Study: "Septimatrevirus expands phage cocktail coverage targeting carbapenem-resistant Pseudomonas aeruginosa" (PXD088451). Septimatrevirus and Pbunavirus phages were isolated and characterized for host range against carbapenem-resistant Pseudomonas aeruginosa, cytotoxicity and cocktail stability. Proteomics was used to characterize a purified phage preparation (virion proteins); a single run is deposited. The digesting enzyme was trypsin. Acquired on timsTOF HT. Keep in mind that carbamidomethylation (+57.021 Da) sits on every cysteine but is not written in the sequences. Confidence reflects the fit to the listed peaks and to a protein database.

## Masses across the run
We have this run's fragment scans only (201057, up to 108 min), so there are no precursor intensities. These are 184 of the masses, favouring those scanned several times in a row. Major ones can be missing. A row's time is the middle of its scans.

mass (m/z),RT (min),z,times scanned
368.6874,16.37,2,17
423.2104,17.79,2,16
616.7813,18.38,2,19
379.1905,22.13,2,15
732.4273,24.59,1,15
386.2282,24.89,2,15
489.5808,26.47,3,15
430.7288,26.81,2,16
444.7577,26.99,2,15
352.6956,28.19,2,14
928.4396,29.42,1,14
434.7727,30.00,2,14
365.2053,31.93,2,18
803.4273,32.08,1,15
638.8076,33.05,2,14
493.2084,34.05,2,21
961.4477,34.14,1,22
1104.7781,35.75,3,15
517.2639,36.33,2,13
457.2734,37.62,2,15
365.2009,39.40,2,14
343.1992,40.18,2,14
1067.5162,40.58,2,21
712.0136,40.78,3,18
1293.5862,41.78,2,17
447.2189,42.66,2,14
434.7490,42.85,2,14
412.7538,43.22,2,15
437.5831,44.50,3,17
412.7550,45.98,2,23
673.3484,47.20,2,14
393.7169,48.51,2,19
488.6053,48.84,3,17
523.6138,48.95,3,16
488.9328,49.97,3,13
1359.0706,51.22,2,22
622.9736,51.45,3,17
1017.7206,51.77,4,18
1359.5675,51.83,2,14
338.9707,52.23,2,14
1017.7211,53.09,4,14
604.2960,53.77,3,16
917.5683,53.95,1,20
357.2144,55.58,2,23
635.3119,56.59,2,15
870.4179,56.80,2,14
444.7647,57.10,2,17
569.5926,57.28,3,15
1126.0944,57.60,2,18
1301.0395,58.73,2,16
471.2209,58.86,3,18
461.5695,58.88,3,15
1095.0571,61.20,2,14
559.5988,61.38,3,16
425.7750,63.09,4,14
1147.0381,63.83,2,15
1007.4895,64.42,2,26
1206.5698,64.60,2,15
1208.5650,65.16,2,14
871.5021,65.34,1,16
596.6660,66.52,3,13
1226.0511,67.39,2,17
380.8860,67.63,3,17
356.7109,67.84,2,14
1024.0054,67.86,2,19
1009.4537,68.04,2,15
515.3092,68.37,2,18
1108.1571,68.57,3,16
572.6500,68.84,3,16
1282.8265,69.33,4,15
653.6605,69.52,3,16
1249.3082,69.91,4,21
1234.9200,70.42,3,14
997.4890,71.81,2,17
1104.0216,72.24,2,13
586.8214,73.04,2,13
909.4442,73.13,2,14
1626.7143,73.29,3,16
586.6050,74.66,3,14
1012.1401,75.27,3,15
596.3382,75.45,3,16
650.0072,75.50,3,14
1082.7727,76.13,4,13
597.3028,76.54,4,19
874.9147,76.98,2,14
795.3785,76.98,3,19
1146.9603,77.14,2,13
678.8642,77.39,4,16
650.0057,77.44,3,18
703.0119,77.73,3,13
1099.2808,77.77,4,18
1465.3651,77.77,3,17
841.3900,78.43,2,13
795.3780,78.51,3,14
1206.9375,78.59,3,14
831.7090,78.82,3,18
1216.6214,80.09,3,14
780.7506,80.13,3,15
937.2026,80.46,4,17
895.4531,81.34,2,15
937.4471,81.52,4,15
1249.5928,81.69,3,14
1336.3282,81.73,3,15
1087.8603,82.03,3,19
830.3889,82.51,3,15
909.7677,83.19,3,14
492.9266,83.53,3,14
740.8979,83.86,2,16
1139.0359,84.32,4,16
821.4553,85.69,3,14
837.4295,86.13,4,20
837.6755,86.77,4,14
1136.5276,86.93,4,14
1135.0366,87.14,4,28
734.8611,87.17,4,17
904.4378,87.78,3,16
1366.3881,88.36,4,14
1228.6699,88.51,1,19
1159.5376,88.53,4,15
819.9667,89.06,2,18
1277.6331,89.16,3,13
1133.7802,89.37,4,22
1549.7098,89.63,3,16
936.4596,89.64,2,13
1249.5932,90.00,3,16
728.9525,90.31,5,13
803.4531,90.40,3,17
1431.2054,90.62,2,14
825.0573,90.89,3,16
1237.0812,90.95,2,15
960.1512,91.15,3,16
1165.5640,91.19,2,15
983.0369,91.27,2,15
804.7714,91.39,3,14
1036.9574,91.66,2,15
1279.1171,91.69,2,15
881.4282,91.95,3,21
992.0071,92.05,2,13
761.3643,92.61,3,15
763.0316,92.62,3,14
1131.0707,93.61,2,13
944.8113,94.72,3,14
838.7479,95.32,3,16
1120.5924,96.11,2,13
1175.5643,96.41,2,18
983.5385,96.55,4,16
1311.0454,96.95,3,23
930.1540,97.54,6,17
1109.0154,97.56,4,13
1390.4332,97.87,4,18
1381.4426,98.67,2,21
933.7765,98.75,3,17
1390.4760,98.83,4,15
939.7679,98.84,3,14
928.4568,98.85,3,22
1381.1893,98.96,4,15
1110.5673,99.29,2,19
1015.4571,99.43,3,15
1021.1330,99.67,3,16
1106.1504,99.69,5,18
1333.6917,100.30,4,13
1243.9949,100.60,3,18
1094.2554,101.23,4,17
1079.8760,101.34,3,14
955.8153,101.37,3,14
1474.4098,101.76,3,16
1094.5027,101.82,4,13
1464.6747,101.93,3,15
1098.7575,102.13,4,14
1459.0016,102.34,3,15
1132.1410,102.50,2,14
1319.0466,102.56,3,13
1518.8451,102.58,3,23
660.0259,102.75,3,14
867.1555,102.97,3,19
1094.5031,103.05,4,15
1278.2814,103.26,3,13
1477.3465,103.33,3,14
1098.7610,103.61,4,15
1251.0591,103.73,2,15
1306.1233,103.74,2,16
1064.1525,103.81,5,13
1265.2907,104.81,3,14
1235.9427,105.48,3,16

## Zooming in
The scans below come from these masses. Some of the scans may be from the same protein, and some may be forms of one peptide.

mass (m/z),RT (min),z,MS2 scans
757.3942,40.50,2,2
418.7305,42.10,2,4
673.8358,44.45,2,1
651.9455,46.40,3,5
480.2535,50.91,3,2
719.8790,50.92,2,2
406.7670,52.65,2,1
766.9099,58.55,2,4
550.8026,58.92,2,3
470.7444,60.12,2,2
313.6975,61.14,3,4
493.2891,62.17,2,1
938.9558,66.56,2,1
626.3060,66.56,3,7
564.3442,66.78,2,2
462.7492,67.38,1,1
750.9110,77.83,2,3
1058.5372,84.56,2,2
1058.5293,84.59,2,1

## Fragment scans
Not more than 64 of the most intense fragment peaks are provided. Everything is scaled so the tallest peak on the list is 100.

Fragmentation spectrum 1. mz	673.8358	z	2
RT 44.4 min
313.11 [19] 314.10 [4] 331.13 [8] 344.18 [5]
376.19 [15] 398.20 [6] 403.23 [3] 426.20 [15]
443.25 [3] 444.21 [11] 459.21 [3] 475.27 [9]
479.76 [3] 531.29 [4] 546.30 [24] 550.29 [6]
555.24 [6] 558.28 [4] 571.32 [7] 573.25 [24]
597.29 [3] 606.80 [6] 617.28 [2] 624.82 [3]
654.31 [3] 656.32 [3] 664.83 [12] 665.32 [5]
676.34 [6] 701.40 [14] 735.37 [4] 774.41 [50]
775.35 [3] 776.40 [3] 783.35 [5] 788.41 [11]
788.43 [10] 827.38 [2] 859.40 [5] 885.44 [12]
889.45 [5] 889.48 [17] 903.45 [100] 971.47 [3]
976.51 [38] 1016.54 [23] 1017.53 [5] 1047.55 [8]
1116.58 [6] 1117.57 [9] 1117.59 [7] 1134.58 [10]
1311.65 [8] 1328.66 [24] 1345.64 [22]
Ranked matches: {"NDTIEVEAVNSR": "99%"}
Peak labels:
376.19	y3
475.27	y4
546.30	y5
774.41	y7
903.45	y8
1016.54	y9
1117.59	y10
331.13	b3
444.21	b4
573.25	b5
971.47	b9
885.44	y8-H2O
550.29	y10-H2O²⁺
313.11	b3-H2O
314.10	b3-NH3
426.20	b4-H2O
555.24	b5-H2O
654.31	b6-H2O
783.35	b7-H2O
664.83	p-H2O²⁺
665.32	p-NH3²⁺
344.18	internal-TIE
443.25	internal-TIEV
459.21	internal-DTIE
Apparently also in the isolation window: VNSASTSGLQDLR, charge 2, m/z 674.35; its peaks: y4 531.29, y6 701.40, y8 889.48, y9 976.51, y10 1047.55, y11 1134.58

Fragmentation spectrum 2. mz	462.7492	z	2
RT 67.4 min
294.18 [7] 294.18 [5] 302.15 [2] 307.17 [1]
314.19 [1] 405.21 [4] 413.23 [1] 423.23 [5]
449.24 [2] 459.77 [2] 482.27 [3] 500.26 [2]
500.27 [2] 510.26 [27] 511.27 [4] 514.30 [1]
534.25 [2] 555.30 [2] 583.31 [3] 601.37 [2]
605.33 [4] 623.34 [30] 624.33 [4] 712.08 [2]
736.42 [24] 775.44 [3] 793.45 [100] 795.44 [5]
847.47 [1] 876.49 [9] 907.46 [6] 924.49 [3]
Ranked matches: {"MGLLSEFK": "99%"}
Peak labels:
294.18	y2
423.23	y3
510.26	y4
623.34	y5
736.42	y6
793.45	y7
302.15	b3
405.21	y3-H2O
605.33	y5-H2O
775.44	y7-H2O
924.49	p

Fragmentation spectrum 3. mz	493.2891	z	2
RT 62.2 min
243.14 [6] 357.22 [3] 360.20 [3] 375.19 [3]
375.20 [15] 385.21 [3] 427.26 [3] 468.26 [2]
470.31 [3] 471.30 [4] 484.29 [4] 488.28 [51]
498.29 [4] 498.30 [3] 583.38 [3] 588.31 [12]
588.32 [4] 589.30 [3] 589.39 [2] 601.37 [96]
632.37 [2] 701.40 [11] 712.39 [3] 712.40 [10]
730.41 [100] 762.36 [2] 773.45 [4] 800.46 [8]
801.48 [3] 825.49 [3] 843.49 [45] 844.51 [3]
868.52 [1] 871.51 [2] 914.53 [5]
Ranked matches: {"AALELLEAR": "99%"}
Peak labels:
375.20	y3
488.28	y4
601.37	y5
730.41	y6
843.49	y7
914.53	y8
385.21	b4
498.29	b5
712.40	y6-H2O
825.49	y7-H2O
357.22	a4
484.29	p-H2O²⁺
427.26	internal-ALEL

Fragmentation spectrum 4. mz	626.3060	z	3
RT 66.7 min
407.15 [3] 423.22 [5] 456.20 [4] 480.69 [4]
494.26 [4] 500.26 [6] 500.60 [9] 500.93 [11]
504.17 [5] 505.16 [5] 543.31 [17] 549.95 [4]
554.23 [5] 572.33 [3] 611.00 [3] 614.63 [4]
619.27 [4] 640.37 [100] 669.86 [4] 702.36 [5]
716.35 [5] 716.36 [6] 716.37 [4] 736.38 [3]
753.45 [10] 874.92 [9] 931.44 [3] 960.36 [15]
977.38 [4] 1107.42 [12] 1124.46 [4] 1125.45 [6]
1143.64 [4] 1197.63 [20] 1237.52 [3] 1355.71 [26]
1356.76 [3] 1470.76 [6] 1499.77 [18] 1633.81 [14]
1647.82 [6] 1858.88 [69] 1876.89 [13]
Ranked matches: {"QDYDPDKDFLPPDLAK": "99%"}
Peak labels:
543.31	y5
640.37	y6
753.45	y7
1143.64	y10
572.33	y10²⁺
1355.71	y12
1470.76	y13
1633.81	y14
874.92	y15²⁺
407.15	b3
977.38	b8
1124.46	b9
1237.52	b10
619.27	b10²⁺
669.86	y12-NH3²⁺
504.17	b4-H2O
505.16	b4-NH3
960.36	b8-NH3
1107.42	b9-NH3
1876.89	p
423.22	internal-LPPD
494.26	internal-PPDLA
716.36	internal-PDKDFL
1125.45	b9 isotope

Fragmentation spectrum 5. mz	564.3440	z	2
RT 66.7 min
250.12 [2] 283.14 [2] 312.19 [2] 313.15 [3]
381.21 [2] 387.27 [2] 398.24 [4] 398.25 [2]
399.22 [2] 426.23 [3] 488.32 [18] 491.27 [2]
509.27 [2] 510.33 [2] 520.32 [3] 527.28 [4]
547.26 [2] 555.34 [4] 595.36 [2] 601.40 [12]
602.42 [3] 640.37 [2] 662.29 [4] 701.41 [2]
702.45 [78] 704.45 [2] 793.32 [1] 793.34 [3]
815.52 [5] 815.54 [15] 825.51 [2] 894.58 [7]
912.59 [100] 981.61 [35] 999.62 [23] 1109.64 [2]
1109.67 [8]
Ranked matches: {"AGSPITLTIVR": "99%"}
Peak labels:
387.27	y3
488.32	y4
601.40	y5
702.45	y6
815.54	y7
912.59	y8
999.62	y9
313.15	b4
426.23	b5
527.28	b6
640.37	b7
894.58	y8-H2O
981.61	y9-H2O
509.27	b6-H2O
555.34	p-H2O²⁺
312.19	internal-PIT
399.22	internal-SPIT

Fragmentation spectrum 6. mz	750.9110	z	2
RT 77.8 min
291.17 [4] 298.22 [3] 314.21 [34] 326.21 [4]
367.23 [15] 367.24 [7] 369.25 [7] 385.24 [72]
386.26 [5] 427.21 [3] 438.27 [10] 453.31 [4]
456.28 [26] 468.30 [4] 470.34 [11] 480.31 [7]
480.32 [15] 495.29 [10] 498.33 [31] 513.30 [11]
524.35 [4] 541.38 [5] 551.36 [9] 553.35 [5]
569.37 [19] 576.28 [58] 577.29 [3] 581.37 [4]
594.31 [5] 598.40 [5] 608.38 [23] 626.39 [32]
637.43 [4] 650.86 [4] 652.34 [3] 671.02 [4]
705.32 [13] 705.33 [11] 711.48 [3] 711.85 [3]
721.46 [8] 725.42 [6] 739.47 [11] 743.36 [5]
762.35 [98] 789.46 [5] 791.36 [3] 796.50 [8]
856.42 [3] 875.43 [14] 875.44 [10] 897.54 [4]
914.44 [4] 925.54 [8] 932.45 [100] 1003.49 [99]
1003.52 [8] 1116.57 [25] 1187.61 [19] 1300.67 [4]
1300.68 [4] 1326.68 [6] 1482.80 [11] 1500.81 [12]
Ranked matches: {"SILAIAGLGEPGMSGK": "99%"}
Peak labels:
291.17	y3
576.28	y6
705.33	y7
762.35	y8
875.43	y9
932.45	y10
1003.49	y11
1116.57	y12
1187.61	y13
594.31	y13²⁺
1300.68	y14
650.86	y14²⁺
314.21	b3
385.24	b4
498.33	b5
569.37	b6
626.39	b7
739.47	b8
796.50	b9
925.54	b10
914.44	y10-H2O
367.23	b4-H2O
480.31	b5-H2O
551.36	b6-H2O
608.38	b7-H2O
721.46	b8-H2O
470.34	a5
711.48	a8
897.54	a10
1500.81	p
369.25	internal-LAIA

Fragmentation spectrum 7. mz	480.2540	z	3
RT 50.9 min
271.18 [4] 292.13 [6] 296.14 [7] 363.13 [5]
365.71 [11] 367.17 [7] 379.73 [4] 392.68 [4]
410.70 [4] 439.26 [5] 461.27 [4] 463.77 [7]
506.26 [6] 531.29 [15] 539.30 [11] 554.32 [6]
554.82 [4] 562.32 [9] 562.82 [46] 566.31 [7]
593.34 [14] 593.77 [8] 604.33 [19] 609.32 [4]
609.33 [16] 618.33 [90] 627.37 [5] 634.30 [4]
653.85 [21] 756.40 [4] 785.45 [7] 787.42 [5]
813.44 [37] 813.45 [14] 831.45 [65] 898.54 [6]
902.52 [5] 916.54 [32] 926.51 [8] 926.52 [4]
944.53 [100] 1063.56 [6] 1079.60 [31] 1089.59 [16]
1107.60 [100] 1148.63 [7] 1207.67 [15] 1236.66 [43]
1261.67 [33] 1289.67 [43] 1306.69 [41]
Ranked matches: {"TGHALLHTLYQAN": "99%"}
Peak labels:
296.14	b3
367.17	b4
593.34	b6
365.71	b7²⁺
831.45	b8
944.53	b9
1107.60	b10
618.33	b11²⁺
1306.69	b12
653.85	b12²⁺
813.44	b8-H2O
926.52	b9-H2O
463.77	b9-H2O²⁺
1089.59	b10-H2O
609.33	b11-H2O²⁺
1289.67	b12-NH3
916.54	a9
1079.60	a10
292.13	internal-YQ
506.26	internal-TLYQ

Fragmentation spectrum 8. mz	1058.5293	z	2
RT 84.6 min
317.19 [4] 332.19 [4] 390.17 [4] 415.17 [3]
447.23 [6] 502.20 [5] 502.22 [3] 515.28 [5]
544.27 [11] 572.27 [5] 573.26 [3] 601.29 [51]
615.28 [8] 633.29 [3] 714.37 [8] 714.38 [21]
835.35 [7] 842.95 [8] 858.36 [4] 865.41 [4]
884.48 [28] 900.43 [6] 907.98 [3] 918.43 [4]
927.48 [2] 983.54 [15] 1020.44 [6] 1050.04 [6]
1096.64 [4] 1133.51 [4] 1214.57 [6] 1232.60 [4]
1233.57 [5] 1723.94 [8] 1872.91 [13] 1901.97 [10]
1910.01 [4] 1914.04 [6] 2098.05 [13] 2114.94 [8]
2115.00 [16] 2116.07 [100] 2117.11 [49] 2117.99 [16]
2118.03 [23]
Ranked matches: {"DVSMSIDSGQIVGLLGPN[Deamidated]GAGK": "98%"}
Peak labels:
332.19	y4
447.23	y5
544.27	y6
601.29	y7
714.38	y8
884.48	y10
983.54	y11
1096.64	y12
907.98	y19²⁺
1901.97	y20
633.29	b6
835.35	b8
1020.44	b10
1133.51	b11
1232.60	b12
415.17	b4-H2O
502.20	b5-H2O
615.28	b6-H2O
1214.57	b12-H2O
2116.07	p

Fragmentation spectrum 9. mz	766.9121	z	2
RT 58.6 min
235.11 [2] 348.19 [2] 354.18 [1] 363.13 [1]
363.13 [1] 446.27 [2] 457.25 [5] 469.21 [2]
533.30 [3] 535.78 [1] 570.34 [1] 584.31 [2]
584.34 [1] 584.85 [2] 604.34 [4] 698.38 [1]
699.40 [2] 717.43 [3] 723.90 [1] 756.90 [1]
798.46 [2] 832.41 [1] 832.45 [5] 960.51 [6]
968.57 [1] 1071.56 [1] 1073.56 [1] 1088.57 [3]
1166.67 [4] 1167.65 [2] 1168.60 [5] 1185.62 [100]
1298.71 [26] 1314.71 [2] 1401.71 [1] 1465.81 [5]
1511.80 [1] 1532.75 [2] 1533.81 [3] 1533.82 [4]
Ranked matches: {"AYLPQQDLASGTLR": "99%"}
Peak labels:
446.27	y4
533.30	y5
604.34	y6
717.43	y7
832.45	y8
960.51	y9
1088.57	y10
1185.62	y11
1298.71	y12
235.11	b2
348.19	b3
535.78	y10-H2O²⁺
1168.60	y11-NH3
584.31	y11-H2O²⁺
354.18	internal-PQQ

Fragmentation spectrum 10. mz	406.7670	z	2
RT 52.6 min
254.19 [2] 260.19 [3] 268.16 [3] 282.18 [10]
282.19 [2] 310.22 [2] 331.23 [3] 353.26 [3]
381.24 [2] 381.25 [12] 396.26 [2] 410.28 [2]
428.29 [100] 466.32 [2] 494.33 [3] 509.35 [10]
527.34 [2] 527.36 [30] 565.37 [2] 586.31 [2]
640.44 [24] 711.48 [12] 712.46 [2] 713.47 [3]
Ranked matches: {"TALVPAIK": "99%"}
Peak labels:
260.19	y2
331.23	y3
428.29	y4
527.36	y5
640.44	y6
711.48	y7
410.28	y4-H2O
268.16	b3-H2O
282.18	internal-PAI
310.22	internal-LVP
381.25	internal-ALVP

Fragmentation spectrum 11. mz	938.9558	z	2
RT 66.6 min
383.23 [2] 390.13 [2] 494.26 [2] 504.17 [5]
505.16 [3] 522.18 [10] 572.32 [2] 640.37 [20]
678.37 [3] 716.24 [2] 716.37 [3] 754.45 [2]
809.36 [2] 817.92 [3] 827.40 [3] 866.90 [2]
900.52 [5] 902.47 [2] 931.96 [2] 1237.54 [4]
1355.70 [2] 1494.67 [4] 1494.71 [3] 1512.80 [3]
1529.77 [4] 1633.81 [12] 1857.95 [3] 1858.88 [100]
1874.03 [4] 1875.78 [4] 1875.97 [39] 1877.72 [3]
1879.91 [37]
The same neutral mass as scan 4, at another charge and at about the same time. The peaks in common include scan 4's b10, y6, y10²⁺ and y14.
Ranked matches: {"QDYDPDKDFLPPDLAK": "90%"}
Peak labels:
640.37	y6
900.52	y8
572.32	y10²⁺
678.37	y12²⁺
1633.81	y14
522.18	b4
1237.54	b10
390.13	b3-NH3
504.17	b4-H2O
505.16	b4-NH3
716.24	b6-H2O
494.26	internal-PPDLA

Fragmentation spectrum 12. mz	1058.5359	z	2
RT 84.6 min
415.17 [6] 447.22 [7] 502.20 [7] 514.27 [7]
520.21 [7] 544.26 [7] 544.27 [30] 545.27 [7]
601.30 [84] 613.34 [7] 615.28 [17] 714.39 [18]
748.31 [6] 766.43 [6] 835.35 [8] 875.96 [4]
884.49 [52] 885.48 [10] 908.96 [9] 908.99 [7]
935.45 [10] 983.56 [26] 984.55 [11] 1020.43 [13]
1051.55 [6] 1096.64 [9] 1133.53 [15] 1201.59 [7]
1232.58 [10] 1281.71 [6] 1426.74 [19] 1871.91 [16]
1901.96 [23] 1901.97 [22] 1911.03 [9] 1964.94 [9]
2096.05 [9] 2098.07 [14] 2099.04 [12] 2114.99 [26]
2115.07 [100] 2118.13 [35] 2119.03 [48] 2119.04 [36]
Same precursor as scan 8 and at about the same time. Recurring here: scan 8's y5, y6, y7, y8, y10, y11, y12 and y20.
Ranked matches: {"DVSMSIDSGQIVGLLGPN[Deamidated]GAGK": "90%"}
Peak labels:
447.22	y5
544.27	y6
601.30	y7
714.39	y8
884.49	y10
983.56	y11
1096.64	y12
1281.71	y14
1901.97	y20
520.21	b5
748.31	b7
835.35	b8
1020.43	b10
1133.53	b11
1232.58	b12
415.17	b4-H2O
502.20	b5-H2O
615.28	b6-H2O

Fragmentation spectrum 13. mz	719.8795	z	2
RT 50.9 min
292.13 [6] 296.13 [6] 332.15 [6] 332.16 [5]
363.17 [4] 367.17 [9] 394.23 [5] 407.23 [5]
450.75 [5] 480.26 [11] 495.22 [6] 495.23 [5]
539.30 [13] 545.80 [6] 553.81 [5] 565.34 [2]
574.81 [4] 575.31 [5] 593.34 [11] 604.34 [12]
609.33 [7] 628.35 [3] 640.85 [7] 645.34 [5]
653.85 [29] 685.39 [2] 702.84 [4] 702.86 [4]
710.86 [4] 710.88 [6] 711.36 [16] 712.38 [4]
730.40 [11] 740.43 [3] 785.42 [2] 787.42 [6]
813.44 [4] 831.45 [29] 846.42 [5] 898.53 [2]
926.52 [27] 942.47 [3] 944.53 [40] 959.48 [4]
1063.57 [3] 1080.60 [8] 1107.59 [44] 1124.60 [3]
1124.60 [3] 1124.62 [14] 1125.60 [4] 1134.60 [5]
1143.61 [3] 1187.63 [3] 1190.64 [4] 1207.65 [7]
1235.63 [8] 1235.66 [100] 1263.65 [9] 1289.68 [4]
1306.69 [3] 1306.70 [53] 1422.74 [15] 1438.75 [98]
The same neutral mass as scan 7, in a different charge state and at about the same time. Recurring here: scan 7's b3, b4, b6, b8, b9, b10, b12 and b12²⁺.
Ranked matches: {"TGHALLHTLYQAN": "99%"}
Peak labels:
332.15	y3
495.22	y4
846.42	y7
959.48	y8
1143.61	y10
640.85	y11²⁺
296.13	b3
367.17	b4
480.26	b5
593.34	b6
730.40	b7
831.45	b8
944.53	b9
1107.59	b10
1235.66	b11
1306.69	b12
653.85	b12²⁺
942.47	y8-NH3
1125.60	y10-H2O
1263.65	y11-NH3
712.38	b7-H2O
813.44	b8-H2O
407.23	b8-H2O²⁺
926.52	b9-H2O
609.33	b11-H2O²⁺
1289.68	b12-NH3
645.34	b12-NH3²⁺
1207.65	a11
710.88	p-H2O²⁺
711.36	p-NH3²⁺
1438.75	p
292.13	internal-YQ
363.17	internal-YQA

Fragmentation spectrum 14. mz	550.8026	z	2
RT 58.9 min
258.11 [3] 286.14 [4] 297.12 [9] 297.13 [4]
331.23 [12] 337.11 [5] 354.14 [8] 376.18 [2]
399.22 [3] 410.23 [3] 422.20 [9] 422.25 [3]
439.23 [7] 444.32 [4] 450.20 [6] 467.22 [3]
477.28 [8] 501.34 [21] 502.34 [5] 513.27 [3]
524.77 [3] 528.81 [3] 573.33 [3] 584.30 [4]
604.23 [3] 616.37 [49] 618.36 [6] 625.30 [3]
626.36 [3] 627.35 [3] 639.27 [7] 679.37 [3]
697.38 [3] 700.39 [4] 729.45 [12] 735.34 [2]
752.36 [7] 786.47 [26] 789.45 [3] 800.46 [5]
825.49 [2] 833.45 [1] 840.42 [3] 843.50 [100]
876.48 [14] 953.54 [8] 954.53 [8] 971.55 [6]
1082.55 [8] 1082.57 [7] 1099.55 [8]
Ranked matches: {"EQGGLDGLLAK": "99%"}
Peak labels:
331.23	y3
444.32	y4
501.34	y5
616.37	y6
729.45	y7
786.47	y8
843.50	y9
422.25	y9²⁺
971.55	y10
258.11	b2
825.49	y9-H2O
953.54	y10-H2O
954.53	y10-NH3
477.28	y10-H2O²⁺
297.12	b3-H2O
354.14	b4-H2O
467.22	b5-H2O
639.27	b7-H2O
752.36	b8-H2O
286.14	internal-GLD

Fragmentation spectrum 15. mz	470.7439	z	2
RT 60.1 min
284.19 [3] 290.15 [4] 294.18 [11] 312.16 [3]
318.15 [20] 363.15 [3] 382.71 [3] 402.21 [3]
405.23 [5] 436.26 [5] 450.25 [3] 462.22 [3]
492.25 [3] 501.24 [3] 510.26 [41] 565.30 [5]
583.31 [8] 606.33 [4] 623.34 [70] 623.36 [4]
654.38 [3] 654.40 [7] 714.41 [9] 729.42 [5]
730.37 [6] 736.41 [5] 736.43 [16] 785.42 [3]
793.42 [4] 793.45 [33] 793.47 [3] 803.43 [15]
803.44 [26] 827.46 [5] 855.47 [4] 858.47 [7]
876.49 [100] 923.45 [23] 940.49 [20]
Compared with scan 2, this peptide measures about 15.99 Da heavier. The peaks in common include that scan's y2, y4, y5, y6 and y7. Moved by the same mass: that scan's b3 to 318.15.
Ranked matches: {"M[Oxidation]GLLSEFK": "99%"}
Peak labels:
294.18	y2
510.26	y4
623.34	y5
736.43	y6
793.45	y7
318.15	b3
492.25	y4-H2O
583.31	b6-CH4SO
290.15	a3
940.49	p

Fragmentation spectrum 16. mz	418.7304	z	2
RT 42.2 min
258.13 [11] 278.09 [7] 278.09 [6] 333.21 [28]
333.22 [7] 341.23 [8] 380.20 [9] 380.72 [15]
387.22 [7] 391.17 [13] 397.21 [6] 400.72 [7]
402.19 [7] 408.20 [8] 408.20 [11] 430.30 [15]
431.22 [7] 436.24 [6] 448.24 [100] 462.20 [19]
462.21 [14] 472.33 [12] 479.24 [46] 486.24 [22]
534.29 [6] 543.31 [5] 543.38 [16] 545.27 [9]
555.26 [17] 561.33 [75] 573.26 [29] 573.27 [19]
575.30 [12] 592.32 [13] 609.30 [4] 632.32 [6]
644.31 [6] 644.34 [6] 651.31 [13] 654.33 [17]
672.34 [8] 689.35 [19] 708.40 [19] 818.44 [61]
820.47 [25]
Ranked matches: {"QFIDSVK": "95%"}
Peak labels:
333.21	y3
448.24	y4
561.33	y5
708.40	y6
431.22	y4-NH3
543.31	y5-H2O
258.13	b2-H2O
486.24	b4-H2O
573.26	b5-H2O
672.34	b6-H2O

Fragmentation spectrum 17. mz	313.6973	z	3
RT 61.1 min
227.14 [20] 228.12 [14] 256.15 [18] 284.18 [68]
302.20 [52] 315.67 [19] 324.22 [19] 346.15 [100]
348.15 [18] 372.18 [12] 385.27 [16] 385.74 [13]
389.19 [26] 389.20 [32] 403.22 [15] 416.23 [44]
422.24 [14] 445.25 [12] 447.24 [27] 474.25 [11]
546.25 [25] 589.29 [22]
Ranked matches: no reliable match

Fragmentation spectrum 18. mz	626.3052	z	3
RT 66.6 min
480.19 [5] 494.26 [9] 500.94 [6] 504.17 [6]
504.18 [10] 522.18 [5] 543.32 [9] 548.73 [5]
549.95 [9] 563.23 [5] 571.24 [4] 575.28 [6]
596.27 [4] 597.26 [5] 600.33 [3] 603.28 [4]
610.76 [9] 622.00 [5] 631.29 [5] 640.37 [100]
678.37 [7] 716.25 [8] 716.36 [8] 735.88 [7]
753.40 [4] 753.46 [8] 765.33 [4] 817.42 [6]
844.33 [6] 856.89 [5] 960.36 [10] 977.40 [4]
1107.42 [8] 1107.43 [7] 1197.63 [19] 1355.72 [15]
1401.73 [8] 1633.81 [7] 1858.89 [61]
The same precursor as scan 4 and at about the same time. Recurring here: scan 4's b8, y5, y6, y7, y12 and y14.
Ranked matches: {"QDYDPDKDFLPPDLAK": "90%"}
Peak labels:
543.32	y5
640.37	y6
753.46	y7
1355.72	y12
678.37	y12²⁺
735.88	y13²⁺
1633.81	y14
817.42	y14²⁺
522.18	b4
977.40	b8
504.17	b4-H2O
716.25	b6-H2O
960.36	b8-NH3
480.19	b8-H2O²⁺
1107.43	b9-NH3
610.76	b10-NH3²⁺
765.33	b13-NH3²⁺
856.89	b15-H2O²⁺
603.28	internal-PDKDF
716.36	internal-PDKDFL

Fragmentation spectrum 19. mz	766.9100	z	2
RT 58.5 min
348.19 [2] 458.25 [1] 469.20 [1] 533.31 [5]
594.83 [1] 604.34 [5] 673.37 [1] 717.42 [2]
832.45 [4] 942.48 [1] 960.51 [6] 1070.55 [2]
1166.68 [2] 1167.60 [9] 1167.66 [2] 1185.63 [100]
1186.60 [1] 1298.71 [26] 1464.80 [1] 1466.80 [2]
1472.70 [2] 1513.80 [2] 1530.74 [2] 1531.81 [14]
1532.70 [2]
Same precursor as scan 9 and at about the same time. Recurring here: that scan's b3, y5, y6, y7, y8, y9, y11 and y12.
Ranked matches: {"AYLPQQDLASGTLR": "99%"}
Peak labels:
533.31	y5
604.34	y6
717.42	y7
832.45	y8
960.51	y9
1185.63	y11
1298.71	y12
348.19	b3
1070.55	y10-H2O

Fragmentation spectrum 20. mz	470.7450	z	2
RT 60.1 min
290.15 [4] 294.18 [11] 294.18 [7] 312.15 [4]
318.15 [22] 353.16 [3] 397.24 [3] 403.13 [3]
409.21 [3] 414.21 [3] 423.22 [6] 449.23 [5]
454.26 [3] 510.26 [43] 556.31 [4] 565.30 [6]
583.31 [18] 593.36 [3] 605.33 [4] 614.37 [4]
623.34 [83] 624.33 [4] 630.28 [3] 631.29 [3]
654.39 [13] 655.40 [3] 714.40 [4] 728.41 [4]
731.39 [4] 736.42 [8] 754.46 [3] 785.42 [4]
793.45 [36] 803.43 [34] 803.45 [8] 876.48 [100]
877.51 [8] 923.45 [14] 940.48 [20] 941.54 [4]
The same precursor as scan 15 and at about the same time. Recurring here: scan 15's b3, y2, y4, y5, y6 and y7.
Ranked matches: {"M[Oxidation]GLLSEFK": "99%"}
Peak labels:
294.18	y2
423.22	y3
510.26	y4
623.34	y5
736.42	y6
793.45	y7
318.15	b3
605.33	y5-H2O
454.26	b5-CH4SO
583.31	b6-CH4SO
290.15	a3
940.48	p

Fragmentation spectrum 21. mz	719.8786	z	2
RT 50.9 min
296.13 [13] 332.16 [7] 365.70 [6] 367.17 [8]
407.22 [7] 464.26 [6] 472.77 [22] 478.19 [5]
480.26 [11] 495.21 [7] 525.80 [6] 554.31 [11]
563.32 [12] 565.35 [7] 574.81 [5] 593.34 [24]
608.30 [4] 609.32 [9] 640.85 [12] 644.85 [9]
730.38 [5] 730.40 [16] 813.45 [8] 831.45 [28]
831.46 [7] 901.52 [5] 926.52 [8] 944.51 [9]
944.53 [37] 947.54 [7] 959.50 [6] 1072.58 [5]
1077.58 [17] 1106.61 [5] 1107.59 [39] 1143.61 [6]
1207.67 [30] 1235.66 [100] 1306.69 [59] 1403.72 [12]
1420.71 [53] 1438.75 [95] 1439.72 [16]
The same precursor as scan 13 and at about the same time. The peaks in common include that scan's b10, b11, b12, y3, y4, y8, y10 and y11²⁺.
Ranked matches: {"TGHALLHTLYQAN": "99%"}
Peak labels:
332.16	y3
495.21	y4
608.30	y5
959.50	y8
1072.58	y9
1143.61	y10
640.85	y11²⁺
296.13	b3
367.17	b4
480.26	b5
593.34	b6
730.40	b7
365.70	b7²⁺
831.45	b8
944.53	b9
472.77	b9²⁺
1107.59	b10
554.31	b10²⁺
1235.66	b11
1306.69	b12
478.19	y4-NH3
407.22	b8-H2O²⁺
926.52	b9-H2O
609.32	b11-H2O²⁺
644.85	b12-H2O²⁺
565.35	a6
1207.67	a11
1438.75	p

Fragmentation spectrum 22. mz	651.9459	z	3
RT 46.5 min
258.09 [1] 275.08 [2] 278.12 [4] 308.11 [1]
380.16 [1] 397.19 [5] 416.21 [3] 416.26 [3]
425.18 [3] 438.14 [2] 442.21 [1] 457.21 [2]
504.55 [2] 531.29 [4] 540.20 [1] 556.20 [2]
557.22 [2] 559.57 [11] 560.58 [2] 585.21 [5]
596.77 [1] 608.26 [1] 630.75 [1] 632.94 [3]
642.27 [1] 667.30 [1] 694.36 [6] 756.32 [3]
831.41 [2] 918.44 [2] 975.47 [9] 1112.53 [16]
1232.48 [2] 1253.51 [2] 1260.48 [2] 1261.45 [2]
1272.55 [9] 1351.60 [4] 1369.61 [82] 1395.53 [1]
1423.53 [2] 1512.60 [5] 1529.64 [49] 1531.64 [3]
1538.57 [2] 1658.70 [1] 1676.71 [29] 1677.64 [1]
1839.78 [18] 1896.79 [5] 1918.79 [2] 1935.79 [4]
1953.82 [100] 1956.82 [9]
Ranked matches: {"GGYFCPCHGSHYDLAGR": "99%"}
Peak labels:
416.26	y4
531.29	y5
694.36	y6
831.41	y7
416.21	y7²⁺
918.44	y8
975.47	y9
1112.53	y10
1272.55	y11
1369.61	y12
1529.64	y13
1676.71	y14
559.57	y14³⁺
1839.78	y15
1896.79	y16
632.94	y16³⁺
278.12	b3
425.18	b4
585.21	b5
1260.48	b11
630.75	b11²⁺
1423.53	b12
1538.57	b13
1351.60	y12-H2O
1512.60	y13-NH3
756.32	y13-H2O²⁺
1658.70	y14-H2O
397.19	a4
1232.48	a11
1395.53	a12
1953.82	p
308.11	internal-FC

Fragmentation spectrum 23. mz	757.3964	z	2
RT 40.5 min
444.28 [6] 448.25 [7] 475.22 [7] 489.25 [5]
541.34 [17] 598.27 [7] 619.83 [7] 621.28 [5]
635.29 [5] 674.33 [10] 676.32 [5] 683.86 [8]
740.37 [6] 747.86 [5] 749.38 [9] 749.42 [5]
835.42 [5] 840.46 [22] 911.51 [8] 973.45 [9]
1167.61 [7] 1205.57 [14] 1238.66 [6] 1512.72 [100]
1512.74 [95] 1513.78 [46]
Ranked matches: {"FQAQQAGQNPPSIK": "99%"}
Peak labels:
444.28	y4
541.34	y5
840.46	y8
911.51	y9
1167.61	y11
1238.66	y12
619.83	y12²⁺
683.86	y13²⁺
674.33	b6
973.45	b9
1513.78	p

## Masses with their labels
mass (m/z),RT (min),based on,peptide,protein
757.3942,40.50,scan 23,FQAQQAGQNPPSIK,-
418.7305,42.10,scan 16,QFIDSVK,-
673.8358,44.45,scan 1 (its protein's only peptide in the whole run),NDTIEVEAVNSR,Uncharacterized protein (A0A6M4B797) (rests on one peptide)
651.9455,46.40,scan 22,GGYFCPCHGSHYDLAGR,-
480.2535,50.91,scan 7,TGHALLHTLYQAN,-
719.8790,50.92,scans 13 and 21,TGHALLHTLYQAN,-
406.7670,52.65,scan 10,TALVPAIK,-
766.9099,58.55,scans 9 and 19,AYLPQQDLASGTLR,-
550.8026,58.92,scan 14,EQGGLDGLLAK,-
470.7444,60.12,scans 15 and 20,M[Oxidation]GLLSEFK,-
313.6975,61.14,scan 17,unknown,-
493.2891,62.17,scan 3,AALELLEAR,-
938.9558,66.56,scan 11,QDYDPDKDFLPPDLAK,-
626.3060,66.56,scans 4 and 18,QDYDPDKDFLPPDLAK,-
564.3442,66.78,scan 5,AGSPITLTIVR,-
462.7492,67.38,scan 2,MGLLSEFK,-
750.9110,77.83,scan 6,SILAIAGLGEPGMSGK,-
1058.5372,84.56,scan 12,DVSMSIDSGQIVGLLGPN[Deamidated]GAGK,-
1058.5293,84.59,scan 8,DVSMSIDSGQIVGLLGPN[Deamidated]GAGK,-